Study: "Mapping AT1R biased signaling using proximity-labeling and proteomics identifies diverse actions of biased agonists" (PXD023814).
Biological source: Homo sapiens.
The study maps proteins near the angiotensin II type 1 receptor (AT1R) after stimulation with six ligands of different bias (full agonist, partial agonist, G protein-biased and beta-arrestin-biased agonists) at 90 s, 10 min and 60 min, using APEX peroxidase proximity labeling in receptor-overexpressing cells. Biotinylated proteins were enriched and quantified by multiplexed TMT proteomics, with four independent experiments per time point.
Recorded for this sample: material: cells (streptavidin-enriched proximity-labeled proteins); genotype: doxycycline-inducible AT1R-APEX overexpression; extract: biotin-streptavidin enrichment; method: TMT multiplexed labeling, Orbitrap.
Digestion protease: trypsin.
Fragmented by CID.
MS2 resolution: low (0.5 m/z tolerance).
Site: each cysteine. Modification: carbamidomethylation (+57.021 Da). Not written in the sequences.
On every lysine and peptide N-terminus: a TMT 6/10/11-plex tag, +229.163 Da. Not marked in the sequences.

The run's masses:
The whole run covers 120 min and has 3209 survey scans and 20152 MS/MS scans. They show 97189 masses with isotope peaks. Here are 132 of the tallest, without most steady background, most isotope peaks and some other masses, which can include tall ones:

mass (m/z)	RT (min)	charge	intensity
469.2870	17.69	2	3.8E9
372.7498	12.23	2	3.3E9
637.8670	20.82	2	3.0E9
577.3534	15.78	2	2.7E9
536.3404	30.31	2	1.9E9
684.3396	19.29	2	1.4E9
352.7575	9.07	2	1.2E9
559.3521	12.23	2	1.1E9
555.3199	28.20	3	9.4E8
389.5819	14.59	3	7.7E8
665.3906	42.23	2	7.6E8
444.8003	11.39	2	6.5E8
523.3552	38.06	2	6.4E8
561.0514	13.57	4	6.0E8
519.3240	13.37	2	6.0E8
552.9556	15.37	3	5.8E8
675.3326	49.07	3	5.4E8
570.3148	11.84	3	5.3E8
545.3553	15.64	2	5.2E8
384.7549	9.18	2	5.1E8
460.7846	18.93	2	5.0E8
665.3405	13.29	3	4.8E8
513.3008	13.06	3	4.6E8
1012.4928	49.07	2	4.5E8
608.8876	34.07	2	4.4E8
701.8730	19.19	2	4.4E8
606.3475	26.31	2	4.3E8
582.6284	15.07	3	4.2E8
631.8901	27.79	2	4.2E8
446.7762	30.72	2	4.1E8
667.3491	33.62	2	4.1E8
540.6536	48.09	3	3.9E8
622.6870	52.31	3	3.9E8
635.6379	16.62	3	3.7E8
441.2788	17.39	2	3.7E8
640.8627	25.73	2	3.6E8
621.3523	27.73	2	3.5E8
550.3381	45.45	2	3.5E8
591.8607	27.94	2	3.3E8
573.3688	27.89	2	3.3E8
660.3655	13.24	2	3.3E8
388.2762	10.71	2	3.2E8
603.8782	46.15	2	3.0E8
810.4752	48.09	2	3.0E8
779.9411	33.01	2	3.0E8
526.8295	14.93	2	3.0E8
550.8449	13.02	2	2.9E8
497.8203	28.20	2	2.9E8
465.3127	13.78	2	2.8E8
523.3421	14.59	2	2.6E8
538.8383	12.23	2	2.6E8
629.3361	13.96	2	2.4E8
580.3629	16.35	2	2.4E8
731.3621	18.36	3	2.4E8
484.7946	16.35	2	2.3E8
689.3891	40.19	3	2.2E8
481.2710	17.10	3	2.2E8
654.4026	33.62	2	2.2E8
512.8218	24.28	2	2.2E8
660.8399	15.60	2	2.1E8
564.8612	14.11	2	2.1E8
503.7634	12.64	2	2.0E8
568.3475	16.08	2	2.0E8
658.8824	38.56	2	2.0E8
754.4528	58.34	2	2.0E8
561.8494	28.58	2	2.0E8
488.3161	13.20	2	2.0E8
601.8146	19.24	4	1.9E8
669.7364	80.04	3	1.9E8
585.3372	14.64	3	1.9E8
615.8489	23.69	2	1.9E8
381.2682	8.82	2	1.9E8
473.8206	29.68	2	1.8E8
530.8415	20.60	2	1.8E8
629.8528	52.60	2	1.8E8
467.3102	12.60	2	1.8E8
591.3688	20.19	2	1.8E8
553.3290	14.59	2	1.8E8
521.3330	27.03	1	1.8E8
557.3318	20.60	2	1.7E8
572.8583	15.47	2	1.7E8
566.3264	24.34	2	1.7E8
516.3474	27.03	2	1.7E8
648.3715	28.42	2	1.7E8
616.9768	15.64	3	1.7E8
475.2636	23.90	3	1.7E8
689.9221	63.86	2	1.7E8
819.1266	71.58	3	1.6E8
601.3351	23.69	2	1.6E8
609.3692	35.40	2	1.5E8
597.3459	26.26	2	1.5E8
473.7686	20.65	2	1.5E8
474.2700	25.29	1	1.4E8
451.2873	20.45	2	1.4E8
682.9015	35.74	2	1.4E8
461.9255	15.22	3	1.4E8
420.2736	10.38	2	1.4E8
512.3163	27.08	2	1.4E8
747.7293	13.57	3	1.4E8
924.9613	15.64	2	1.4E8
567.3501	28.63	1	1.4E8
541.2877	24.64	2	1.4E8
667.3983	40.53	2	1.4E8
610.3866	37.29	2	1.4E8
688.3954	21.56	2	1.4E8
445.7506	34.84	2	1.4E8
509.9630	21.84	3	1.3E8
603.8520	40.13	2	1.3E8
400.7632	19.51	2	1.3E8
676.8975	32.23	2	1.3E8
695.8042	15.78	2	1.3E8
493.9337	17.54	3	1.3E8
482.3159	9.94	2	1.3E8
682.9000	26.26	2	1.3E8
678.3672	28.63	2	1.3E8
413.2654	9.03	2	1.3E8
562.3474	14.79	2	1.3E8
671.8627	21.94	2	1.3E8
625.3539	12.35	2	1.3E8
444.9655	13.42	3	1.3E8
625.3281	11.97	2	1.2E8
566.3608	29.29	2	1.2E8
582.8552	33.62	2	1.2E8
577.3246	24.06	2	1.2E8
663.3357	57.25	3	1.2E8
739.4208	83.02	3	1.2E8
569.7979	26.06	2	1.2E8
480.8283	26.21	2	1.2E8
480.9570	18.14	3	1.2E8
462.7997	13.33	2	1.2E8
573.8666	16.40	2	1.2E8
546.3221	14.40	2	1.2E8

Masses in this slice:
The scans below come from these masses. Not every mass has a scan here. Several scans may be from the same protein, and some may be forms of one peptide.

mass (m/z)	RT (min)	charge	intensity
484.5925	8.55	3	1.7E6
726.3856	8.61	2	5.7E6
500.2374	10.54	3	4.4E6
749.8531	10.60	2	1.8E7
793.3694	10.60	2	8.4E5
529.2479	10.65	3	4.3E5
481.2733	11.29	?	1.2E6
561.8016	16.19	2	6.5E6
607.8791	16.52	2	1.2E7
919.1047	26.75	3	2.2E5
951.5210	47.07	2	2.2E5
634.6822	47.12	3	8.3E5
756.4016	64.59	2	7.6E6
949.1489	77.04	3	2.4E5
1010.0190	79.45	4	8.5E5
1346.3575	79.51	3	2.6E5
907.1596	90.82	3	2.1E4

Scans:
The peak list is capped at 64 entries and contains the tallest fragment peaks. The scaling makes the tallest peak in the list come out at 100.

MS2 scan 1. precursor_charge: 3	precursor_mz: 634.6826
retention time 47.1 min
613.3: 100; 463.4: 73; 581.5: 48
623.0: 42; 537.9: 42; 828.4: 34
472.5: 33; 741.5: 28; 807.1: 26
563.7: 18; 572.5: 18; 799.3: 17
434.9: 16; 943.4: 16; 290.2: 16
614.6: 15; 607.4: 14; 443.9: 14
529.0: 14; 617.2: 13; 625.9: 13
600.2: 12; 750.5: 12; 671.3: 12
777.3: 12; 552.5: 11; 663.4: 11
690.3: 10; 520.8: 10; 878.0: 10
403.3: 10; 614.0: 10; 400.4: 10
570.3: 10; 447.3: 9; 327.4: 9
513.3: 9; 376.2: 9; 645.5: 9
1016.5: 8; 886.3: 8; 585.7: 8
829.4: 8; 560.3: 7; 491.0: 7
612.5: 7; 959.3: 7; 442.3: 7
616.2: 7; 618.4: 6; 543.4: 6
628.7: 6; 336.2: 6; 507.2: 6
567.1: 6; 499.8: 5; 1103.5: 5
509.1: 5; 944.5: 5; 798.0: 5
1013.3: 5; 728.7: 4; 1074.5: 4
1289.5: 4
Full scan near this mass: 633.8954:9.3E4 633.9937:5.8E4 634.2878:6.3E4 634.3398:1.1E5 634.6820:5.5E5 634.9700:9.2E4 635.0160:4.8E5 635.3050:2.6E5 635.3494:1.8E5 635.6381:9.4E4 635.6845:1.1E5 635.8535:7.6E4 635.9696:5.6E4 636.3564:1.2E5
Annotated peaks: {"613.3": "y5", "828.4": "y7", "959.3": "y8", "1016.5": "y9", "1103.5": "y10", "552.5": "y10^2+", "616.2": "y11^2+", "442.3": "b2", "513.3": "b3", "600.2": "b4", "671.3": "b5", "799.3": "b6", "400.4": "b6^2+", "886.3": "b7", "443.9": "b7^2+", "943.4": "b8", "472.5": "b8^2+", "1074.5": "b9", "537.9": "b9^2+", "581.5": "b10^2+", "1289.5": "b11", "645.5": "b11^2+", "750.5": "b13^2+", "807.1": "b14^2+", "499.8": "y9-18^2+", "543.4": "y10-18^2+", "607.4": "y11-18^2+", "463.4": "b8-18^2+", "798.0": "b14-18^2+", "628.7": "prec-18^3+", "829.4": "y7 13C", "944.5": "b8 13C"}
Hits: {"VIASAQSGMSQPLLDR": 0.99}
From: Ephrin type-B receptor 3 (EPHB3, P54753)

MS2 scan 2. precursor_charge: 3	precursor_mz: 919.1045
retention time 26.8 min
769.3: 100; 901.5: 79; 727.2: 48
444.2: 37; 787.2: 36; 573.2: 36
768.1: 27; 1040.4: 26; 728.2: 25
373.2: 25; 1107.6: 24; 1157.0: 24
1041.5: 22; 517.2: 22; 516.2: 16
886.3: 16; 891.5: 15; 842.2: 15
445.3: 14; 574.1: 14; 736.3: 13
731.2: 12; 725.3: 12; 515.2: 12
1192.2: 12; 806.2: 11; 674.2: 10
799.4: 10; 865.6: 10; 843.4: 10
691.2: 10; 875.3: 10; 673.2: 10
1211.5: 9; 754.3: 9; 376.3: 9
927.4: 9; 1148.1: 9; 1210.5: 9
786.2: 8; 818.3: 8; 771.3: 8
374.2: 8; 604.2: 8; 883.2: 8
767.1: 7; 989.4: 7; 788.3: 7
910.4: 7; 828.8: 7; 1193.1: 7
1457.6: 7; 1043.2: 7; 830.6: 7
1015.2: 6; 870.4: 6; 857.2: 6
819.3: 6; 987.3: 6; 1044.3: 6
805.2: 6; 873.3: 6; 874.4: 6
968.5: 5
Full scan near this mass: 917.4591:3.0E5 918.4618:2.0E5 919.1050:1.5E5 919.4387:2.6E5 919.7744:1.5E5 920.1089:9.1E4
Annotated peaks: {"373.2": "y3", "444.2": "y4", "727.2": "y7", "842.2": "y8", "799.4": "b6", "927.4": "b7", "1040.4": "b8", "1210.5": "b10", "828.8": "b15^2+", "1015.2": "b20^2+", "1157.0": "b23^2+", "1192.2": "b24^2+", "968.5": "y10-18", "910.4": "b7-17", "573.2": "y5 or b4", "771.3": "b13^2+ or a6", "374.2": "y3 13C", "445.3": "y4 13C", "728.2": "y7 13C", "843.4": "y8 13C"}
Hits: {"TNGAPEQIGLDESGGGGGSDPGEAPTR": 0.90}
From: Cyclin-dependent kinase 16 (CDK16, Q00536)

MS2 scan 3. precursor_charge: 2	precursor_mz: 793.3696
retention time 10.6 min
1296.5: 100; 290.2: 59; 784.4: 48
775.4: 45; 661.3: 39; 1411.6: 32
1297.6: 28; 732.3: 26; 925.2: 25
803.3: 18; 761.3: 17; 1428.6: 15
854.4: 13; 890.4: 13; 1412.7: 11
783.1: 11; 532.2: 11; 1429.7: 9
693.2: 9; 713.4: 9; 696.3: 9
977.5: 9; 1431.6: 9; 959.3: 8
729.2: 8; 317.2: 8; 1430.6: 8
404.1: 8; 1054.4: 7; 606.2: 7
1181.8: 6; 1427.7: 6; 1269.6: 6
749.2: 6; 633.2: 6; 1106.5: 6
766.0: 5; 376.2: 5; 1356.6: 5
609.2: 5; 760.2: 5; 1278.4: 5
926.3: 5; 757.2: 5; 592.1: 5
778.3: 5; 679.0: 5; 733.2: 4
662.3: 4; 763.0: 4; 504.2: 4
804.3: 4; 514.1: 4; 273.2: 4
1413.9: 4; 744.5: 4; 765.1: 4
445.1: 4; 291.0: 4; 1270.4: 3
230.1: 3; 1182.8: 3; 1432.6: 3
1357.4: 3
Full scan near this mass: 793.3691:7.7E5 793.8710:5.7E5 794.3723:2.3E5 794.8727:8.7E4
Annotated peaks: {"290.2": "y2", "609.2": "y5", "696.3": "y6", "783.1": "y7", "854.4": "y8", "925.2": "y9", "1054.4": "y10", "1269.6": "y12", "317.2": "b1", "404.1": "b2", "532.2": "b3", "661.3": "b4", "732.3": "b5", "803.3": "b6", "890.4": "b7", "977.5": "b8", "1296.5": "b11", "1411.6": "b12", "273.2": "y2-17", "445.1": "y4-17", "514.1": "b3-18", "959.3": "b8-18", "1106.5": "b9-18", "1278.4": "b11-18", "376.2": "a2", "504.2": "a3", "775.4": "a6", "784.4": "prec-18^2+", "662.3": "b4 13C", "733.2": "b5 13C", "804.3": "b6 13C", "926.3": "y9 13C", "1297.6": "b11 13C", "1412.7": "b12 13C"}
Hits: {"SSQEAASSFGDDR": 0.99}
From: Propionyl-CoA carboxylase alpha chain, mitochondrial (PCCA, P05165)

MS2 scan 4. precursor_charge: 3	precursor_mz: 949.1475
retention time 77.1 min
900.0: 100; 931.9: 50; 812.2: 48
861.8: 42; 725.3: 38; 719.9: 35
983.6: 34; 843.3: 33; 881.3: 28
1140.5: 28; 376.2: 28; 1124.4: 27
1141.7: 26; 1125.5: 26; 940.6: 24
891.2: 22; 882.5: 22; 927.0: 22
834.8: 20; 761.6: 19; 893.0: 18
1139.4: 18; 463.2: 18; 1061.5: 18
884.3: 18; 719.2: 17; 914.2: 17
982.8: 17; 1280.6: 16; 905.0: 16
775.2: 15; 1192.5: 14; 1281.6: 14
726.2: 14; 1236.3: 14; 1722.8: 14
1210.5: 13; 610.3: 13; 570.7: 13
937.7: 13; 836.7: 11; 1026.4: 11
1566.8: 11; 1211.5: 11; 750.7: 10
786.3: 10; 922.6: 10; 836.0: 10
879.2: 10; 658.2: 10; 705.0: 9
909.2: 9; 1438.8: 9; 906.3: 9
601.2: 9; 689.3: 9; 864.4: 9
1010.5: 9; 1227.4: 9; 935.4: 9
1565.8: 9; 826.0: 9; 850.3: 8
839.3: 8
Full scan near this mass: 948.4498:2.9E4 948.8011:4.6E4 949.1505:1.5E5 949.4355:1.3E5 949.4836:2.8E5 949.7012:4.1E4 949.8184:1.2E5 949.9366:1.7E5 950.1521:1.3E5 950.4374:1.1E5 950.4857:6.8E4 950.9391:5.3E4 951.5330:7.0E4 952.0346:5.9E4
Annotated peaks: {"376.2": "y1", "463.2": "y2", "610.3": "y3", "725.3": "y4", "881.3": "y6", "1010.5": "y7", "1124.4": "y8", "1280.6": "y10", "705.0": "y11^2+", "761.6": "y12^2+", "879.2": "b5", "1026.4": "b6", "1139.4": "b7", "1210.5": "b8", "719.2": "b10^2+", "1565.8": "b11", "812.2": "b12^2+", "861.8": "b13^2+", "982.8": "b15^2+", "864.4": "y6-17", "1192.5": "y19^2+ or b8-18", "726.2": "y4 13C", "1211.5": "b8 13C", "1281.6": "y10 13C"}
Hits: {"MTCQEFIANLQGVNEGVDFSK": 0.99}
From: PH and SEC7 domain-containing protein 3 (PSD3, Q9NYI0)

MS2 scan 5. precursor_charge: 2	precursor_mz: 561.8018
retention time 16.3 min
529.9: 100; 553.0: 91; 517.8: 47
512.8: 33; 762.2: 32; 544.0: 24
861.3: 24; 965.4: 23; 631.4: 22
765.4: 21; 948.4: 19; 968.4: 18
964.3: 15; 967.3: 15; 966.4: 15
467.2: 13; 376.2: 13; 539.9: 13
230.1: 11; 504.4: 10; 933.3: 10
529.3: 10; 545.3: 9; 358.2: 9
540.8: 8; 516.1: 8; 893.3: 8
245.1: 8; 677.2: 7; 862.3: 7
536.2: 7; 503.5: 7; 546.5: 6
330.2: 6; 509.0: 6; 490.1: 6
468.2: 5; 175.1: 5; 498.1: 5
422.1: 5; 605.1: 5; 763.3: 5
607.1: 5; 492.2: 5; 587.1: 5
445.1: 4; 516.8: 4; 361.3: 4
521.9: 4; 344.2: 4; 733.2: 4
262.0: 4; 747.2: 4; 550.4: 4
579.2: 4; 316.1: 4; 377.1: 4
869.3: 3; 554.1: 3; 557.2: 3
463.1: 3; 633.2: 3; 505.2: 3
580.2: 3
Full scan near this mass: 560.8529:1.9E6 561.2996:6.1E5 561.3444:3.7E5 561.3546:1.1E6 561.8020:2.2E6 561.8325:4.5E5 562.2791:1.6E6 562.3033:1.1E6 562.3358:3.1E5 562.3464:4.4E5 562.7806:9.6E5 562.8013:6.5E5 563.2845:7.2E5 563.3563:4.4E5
Annotated peaks: {"175.1": "y1", "262.0": "y2", "361.3": "y3", "492.2": "y4", "605.1": "y5", "765.4": "y6", "358.2": "b1", "631.4": "b3", "762.2": "b4", "861.3": "b5", "948.4": "b6", "245.1": "y2-17", "344.2": "y3-17", "330.2": "a1", "490.1": "a2", "553.0": "prec-18^2+", "763.3": "b4 13C", "862.3": "b5 13C"}
Hits: {"QCLMVSR": 0.99}
From: Propionyl-CoA carboxylase alpha chain, mitochondrial (PCCA, P05165)

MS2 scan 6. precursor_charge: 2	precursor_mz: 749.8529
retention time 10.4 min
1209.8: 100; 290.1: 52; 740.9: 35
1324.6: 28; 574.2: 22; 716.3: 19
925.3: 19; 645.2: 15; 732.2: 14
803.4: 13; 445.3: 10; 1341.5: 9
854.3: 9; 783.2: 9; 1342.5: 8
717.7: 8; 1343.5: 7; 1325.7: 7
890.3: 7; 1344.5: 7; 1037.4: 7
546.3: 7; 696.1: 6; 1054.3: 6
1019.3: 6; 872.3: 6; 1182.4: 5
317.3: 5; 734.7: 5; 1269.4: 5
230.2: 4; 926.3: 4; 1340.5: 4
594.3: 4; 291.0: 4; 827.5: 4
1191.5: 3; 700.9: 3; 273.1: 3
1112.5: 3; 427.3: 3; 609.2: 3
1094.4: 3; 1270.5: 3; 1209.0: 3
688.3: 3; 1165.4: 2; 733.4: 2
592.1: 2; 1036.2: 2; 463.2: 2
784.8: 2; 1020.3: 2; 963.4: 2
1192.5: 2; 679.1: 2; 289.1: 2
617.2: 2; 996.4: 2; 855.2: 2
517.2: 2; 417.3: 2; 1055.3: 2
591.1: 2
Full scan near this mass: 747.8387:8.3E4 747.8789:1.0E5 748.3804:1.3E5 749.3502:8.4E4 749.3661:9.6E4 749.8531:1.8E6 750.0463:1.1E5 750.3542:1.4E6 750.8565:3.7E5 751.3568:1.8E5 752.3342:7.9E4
Relative to scan 3, this peptide measures about 87.03 Da lighter. The two peak together, so the shorter may have broken off the longer in the ion source. Shared peaks include that scan's y2, y5, y6, y7, y8, y9 and y10. Moved by the same mass: scan 3's b3 to 445.3 (b2 here), b4 to 574.2 (b3 here), b5 to 645.2 (b4 here), b6 to 716.3 (b5 here), b7 to 803.4 (b6 here).
Annotated peaks: {"290.1": "y2", "609.2": "y5", "696.1": "y6", "783.2": "y7", "854.3": "y8", "925.3": "y9", "463.2": "y9^2+", "1054.3": "y10", "1182.4": "y11", "445.3": "b2", "574.2": "b3", "645.2": "b4", "716.3": "b5", "803.4": "b6", "890.3": "b7", "1037.4": "b8", "1094.4": "b9", "1324.6": "b11", "273.1": "y2-17", "591.1": "y5-18", "592.1": "y5-17", "1165.4": "y11-17", "427.3": "b2-18", "872.3": "b7-18", "1019.3": "b8-18", "1191.5": "b10-18", "289.1": "a1", "546.3": "a3", "617.2": "a4", "688.3": "a5", "740.9": "prec-18^2+", "855.2": "y8 13C", "926.3": "y9 13C", "1055.3": "y10 13C", "1325.7": "b11 13C"}
Hits: {"SQEAASSFGDDR": 0.99}
From: Propionyl-CoA carboxylase alpha chain, mitochondrial (PCCA, P05165)

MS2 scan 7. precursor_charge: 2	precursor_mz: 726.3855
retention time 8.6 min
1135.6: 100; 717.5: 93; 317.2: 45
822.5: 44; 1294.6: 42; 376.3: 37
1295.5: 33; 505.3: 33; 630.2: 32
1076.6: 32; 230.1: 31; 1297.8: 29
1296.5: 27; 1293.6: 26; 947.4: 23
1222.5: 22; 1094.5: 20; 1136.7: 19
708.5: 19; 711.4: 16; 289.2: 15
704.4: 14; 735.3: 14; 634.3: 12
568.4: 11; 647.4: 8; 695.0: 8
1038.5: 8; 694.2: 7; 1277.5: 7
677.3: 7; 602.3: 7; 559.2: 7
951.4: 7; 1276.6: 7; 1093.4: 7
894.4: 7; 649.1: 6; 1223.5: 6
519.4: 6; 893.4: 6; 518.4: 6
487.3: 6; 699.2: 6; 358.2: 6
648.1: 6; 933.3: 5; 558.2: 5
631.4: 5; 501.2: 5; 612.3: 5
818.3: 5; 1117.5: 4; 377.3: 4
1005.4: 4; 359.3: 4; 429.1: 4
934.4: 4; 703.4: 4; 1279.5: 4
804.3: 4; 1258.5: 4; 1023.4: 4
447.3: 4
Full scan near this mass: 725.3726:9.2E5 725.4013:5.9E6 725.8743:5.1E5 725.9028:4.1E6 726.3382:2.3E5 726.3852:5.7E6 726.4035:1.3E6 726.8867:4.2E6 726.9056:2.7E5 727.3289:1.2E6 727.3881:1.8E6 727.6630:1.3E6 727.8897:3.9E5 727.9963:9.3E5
Annotated peaks: {"376.3": "y1", "505.3": "y2", "634.3": "y3", "735.3": "y4", "822.5": "y5", "951.4": "y6", "1038.5": "y7", "1135.6": "y8", "568.4": "y8^2+", "317.2": "b1", "501.2": "b3", "630.2": "b4", "818.3": "b6", "947.4": "b7", "1076.6": "b8", "358.2": "y1-18", "487.3": "y2-18", "1117.5": "y8-18", "612.3": "b4-18", "289.2": "a1", "602.3": "a4", "717.5": "prec-18^2+", "377.3": "y1 13C", "631.4": "b4 13C", "1136.7": "y8 13C"}
Hits: {"SPSESTEEK": 0.99}
From: PH and SEC7 domain-containing protein 3 (PSD3, Q9NYI0)

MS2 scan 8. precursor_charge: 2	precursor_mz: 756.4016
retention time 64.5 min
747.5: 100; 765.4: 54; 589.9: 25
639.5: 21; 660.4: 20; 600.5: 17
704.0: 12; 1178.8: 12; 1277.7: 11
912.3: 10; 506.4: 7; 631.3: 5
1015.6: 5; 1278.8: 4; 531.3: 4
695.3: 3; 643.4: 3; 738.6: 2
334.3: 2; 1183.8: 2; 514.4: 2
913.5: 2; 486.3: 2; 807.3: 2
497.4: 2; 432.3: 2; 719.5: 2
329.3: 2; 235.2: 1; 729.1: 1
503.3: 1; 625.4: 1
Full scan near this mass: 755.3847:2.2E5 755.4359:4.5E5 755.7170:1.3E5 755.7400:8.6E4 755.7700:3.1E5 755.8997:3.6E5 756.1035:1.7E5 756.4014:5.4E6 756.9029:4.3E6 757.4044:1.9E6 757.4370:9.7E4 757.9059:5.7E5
Annotated peaks: {"235.2": "y2", "334.3": "y3", "765.4": "y7", "912.3": "y8", "1183.8": "y11", "329.3": "b1", "600.5": "b4", "1015.6": "b8", "1178.8": "b9", "1277.7": "b10", "913.5": "y8 13C", "1278.8": "b10 13C"}
Hits: {"VTGLFPGNYVES": 0.99}
From: Abl interactor 1 (ABI1, Q8IZP0) (or a close relative)

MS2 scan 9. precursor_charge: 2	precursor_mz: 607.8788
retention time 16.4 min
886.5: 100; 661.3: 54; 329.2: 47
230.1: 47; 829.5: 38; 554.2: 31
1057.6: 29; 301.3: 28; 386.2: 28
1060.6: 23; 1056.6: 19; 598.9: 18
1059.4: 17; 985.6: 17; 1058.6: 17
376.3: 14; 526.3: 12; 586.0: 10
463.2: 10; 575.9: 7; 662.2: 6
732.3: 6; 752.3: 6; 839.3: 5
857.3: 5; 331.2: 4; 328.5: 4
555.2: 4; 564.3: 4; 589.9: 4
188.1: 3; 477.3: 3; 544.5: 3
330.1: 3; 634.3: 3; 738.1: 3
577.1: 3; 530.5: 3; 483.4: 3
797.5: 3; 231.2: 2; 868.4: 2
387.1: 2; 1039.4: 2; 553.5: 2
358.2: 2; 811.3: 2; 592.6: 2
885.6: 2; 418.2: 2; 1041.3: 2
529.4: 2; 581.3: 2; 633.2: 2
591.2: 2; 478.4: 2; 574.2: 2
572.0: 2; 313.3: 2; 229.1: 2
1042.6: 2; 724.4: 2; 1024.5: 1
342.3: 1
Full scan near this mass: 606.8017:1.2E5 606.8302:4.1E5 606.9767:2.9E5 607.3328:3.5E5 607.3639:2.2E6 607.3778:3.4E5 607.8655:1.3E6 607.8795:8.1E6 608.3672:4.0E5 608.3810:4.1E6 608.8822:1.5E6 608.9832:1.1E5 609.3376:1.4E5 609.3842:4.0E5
Annotated peaks: {"376.3": "y1", "463.2": "y2", "564.3": "y3", "661.3": "y4", "331.2": "y4^2+", "732.3": "y5", "829.5": "y6", "886.5": "y7", "329.2": "b1", "386.2": "b2", "483.4": "b3", "554.2": "b4", "752.3": "b6", "839.3": "b7", "868.4": "y7-18", "301.3": "a1", "526.3": "a4", "598.9": "prec-18^2+", "387.1": "b2 13C", "555.2": "b4 13C", "662.2": "y4 13C"}
Hits: {"VGPAPTSK": 0.99}
From: Propionyl-CoA carboxylase alpha chain, mitochondrial (PCCA, P05165)

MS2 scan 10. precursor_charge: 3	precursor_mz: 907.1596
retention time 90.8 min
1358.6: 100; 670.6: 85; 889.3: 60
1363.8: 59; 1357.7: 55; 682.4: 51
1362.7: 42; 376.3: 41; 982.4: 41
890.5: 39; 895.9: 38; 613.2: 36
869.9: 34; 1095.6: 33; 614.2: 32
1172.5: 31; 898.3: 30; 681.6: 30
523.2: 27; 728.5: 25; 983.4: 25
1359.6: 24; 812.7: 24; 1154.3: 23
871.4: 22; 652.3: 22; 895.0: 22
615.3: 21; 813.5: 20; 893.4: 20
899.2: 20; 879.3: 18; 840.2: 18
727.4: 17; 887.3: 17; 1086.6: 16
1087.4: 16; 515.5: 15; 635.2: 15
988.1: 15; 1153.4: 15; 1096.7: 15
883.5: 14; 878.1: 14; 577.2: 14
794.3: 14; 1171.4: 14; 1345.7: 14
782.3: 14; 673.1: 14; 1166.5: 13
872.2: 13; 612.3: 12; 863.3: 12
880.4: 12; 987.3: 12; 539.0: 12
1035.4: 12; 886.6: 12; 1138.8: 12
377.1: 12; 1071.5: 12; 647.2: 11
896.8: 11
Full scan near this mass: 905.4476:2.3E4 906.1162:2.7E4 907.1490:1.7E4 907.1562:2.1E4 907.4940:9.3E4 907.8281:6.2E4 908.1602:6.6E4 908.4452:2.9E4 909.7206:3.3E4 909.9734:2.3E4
Annotated peaks: {"376.3": "y1", "523.2": "y2", "652.3": "y3", "982.4": "y6", "1095.6": "y7", "1362.7": "y10", "682.4": "y10^2+", "1171.4": "b9", "1357.7": "b10", "869.9": "b14^2+", "1172.5": "b19^2+", "670.6": "b10-18^2+", "377.1": "y1 13C", "983.4": "y6 13C", "1096.7": "y7 13C"}
Hits: {"ILGTPTEETWPGILSNEEFK": 0.99}
From: Cyclin-dependent kinase 16 (CDK16, Q00536)

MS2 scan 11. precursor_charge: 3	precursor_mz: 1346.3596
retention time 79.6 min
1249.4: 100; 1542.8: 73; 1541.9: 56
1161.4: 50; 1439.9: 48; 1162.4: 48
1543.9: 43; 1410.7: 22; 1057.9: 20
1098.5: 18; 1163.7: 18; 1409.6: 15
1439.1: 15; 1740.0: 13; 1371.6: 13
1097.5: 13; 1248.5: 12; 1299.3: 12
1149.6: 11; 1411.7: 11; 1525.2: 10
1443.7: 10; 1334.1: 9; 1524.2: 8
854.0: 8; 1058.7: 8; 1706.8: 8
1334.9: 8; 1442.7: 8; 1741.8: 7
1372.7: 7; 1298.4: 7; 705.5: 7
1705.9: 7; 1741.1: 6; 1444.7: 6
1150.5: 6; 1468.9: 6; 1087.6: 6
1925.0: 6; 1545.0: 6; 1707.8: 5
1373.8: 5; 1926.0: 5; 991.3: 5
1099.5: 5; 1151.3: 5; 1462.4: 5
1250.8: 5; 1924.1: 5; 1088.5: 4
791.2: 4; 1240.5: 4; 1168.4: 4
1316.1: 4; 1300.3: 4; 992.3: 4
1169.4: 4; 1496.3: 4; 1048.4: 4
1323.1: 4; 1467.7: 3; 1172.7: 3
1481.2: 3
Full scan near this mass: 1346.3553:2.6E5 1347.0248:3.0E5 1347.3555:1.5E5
Annotated peaks: {"1097.5": "y10", "1168.4": "y11", "1409.6": "y14", "705.5": "y14^2+", "1705.9": "y18", "1057.9": "y22^2+", "1149.6": "y24^2+", "1248.5": "y26^2+", "1298.4": "y27^2+", "1334.1": "y28^2+", "1439.1": "y30^2+", "1524.2": "y32^2+", "791.2": "b6", "991.3": "b8", "1048.4": "b9", "1161.4": "b10", "1371.6": "b12", "1442.7": "b13", "1541.9": "b14", "1740.0": "b16", "1924.1": "b18", "992.3": "b8 13C", "1169.4": "y11 13C", "1372.7": "b12 13C", "1706.8": "y18 13C", "1741.1": "b16 13C", "1925.0": "b18 13C"}
Hits: {"ENSGSSSIGIPIAVPTPSPPTIGPAAPGSAPGSQYGTMTR": 0.90}
From: a variant or close relative of Abl interactor 1 (ABI1, Q8IZP0)

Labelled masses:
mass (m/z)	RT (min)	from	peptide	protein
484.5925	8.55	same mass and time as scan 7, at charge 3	SPSESTEEK	PSD3
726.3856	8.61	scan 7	SPSESTEEK	PSD3
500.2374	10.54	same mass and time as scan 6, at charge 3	SQEAASSFGDDR	PCCA
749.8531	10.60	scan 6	SQEAASSFGDDR	PCCA
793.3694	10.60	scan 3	SSQEAASSFGDDR	PCCA
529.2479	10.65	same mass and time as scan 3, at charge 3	SSQEAASSFGDDR	PCCA
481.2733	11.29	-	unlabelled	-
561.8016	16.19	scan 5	QCLMVSR	PCCA
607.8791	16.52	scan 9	VGPAPTSK	PCCA
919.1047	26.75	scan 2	TNGAPEQIGLDESGGGGGSDPGEAPTR	CDK16
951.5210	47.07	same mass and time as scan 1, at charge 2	VIASAQSGMSQPLLDR	EPHB3
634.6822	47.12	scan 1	VIASAQSGMSQPLLDR	EPHB3
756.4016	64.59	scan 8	VTGLFPGNYVES	ABI1 (or a close relative)
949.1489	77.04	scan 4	MTCQEFIANLQGVNEGVDFSK	PSD3
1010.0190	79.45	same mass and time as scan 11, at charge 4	ENSGSSSIGIPIAVPTPSPPTIGPAAPGSAPGSQYGTMTR	a variant or close relative of ABI1
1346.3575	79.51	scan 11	ENSGSSSIGIPIAVPTPSPPTIGPAAPGSAPGSQYGTMTR	a variant or close relative of ABI1
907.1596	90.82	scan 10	ILGTPTEETWPGILSNEEFK	CDK16

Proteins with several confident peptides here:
- Scans 2 and 10: 2 peptides of Cyclin-dependent kinase 16 (CDK16, Q00536). These scans cover residues 24-50 and 377-396 of its 496 residues.
- Scans 3, 5, 6 and 9: 4 peptides of Propionyl-CoA carboxylase alpha chain, mitochondrial (PCCA, P05165). These scans cover residues 43-49, 112-119 and 245-257 of its 728 residues.
- Scans 4 and 7: 2 peptides of PH and SEC7 domain-containing protein 3 (PSD3, Q9NYI0). These scans cover residues 701-721 and 748-756 of its 1048 residues.
- Scans 8 and 11: 2 peptides of Abl interactor 1 (ABI1, Q8IZP0) or of its close relatives.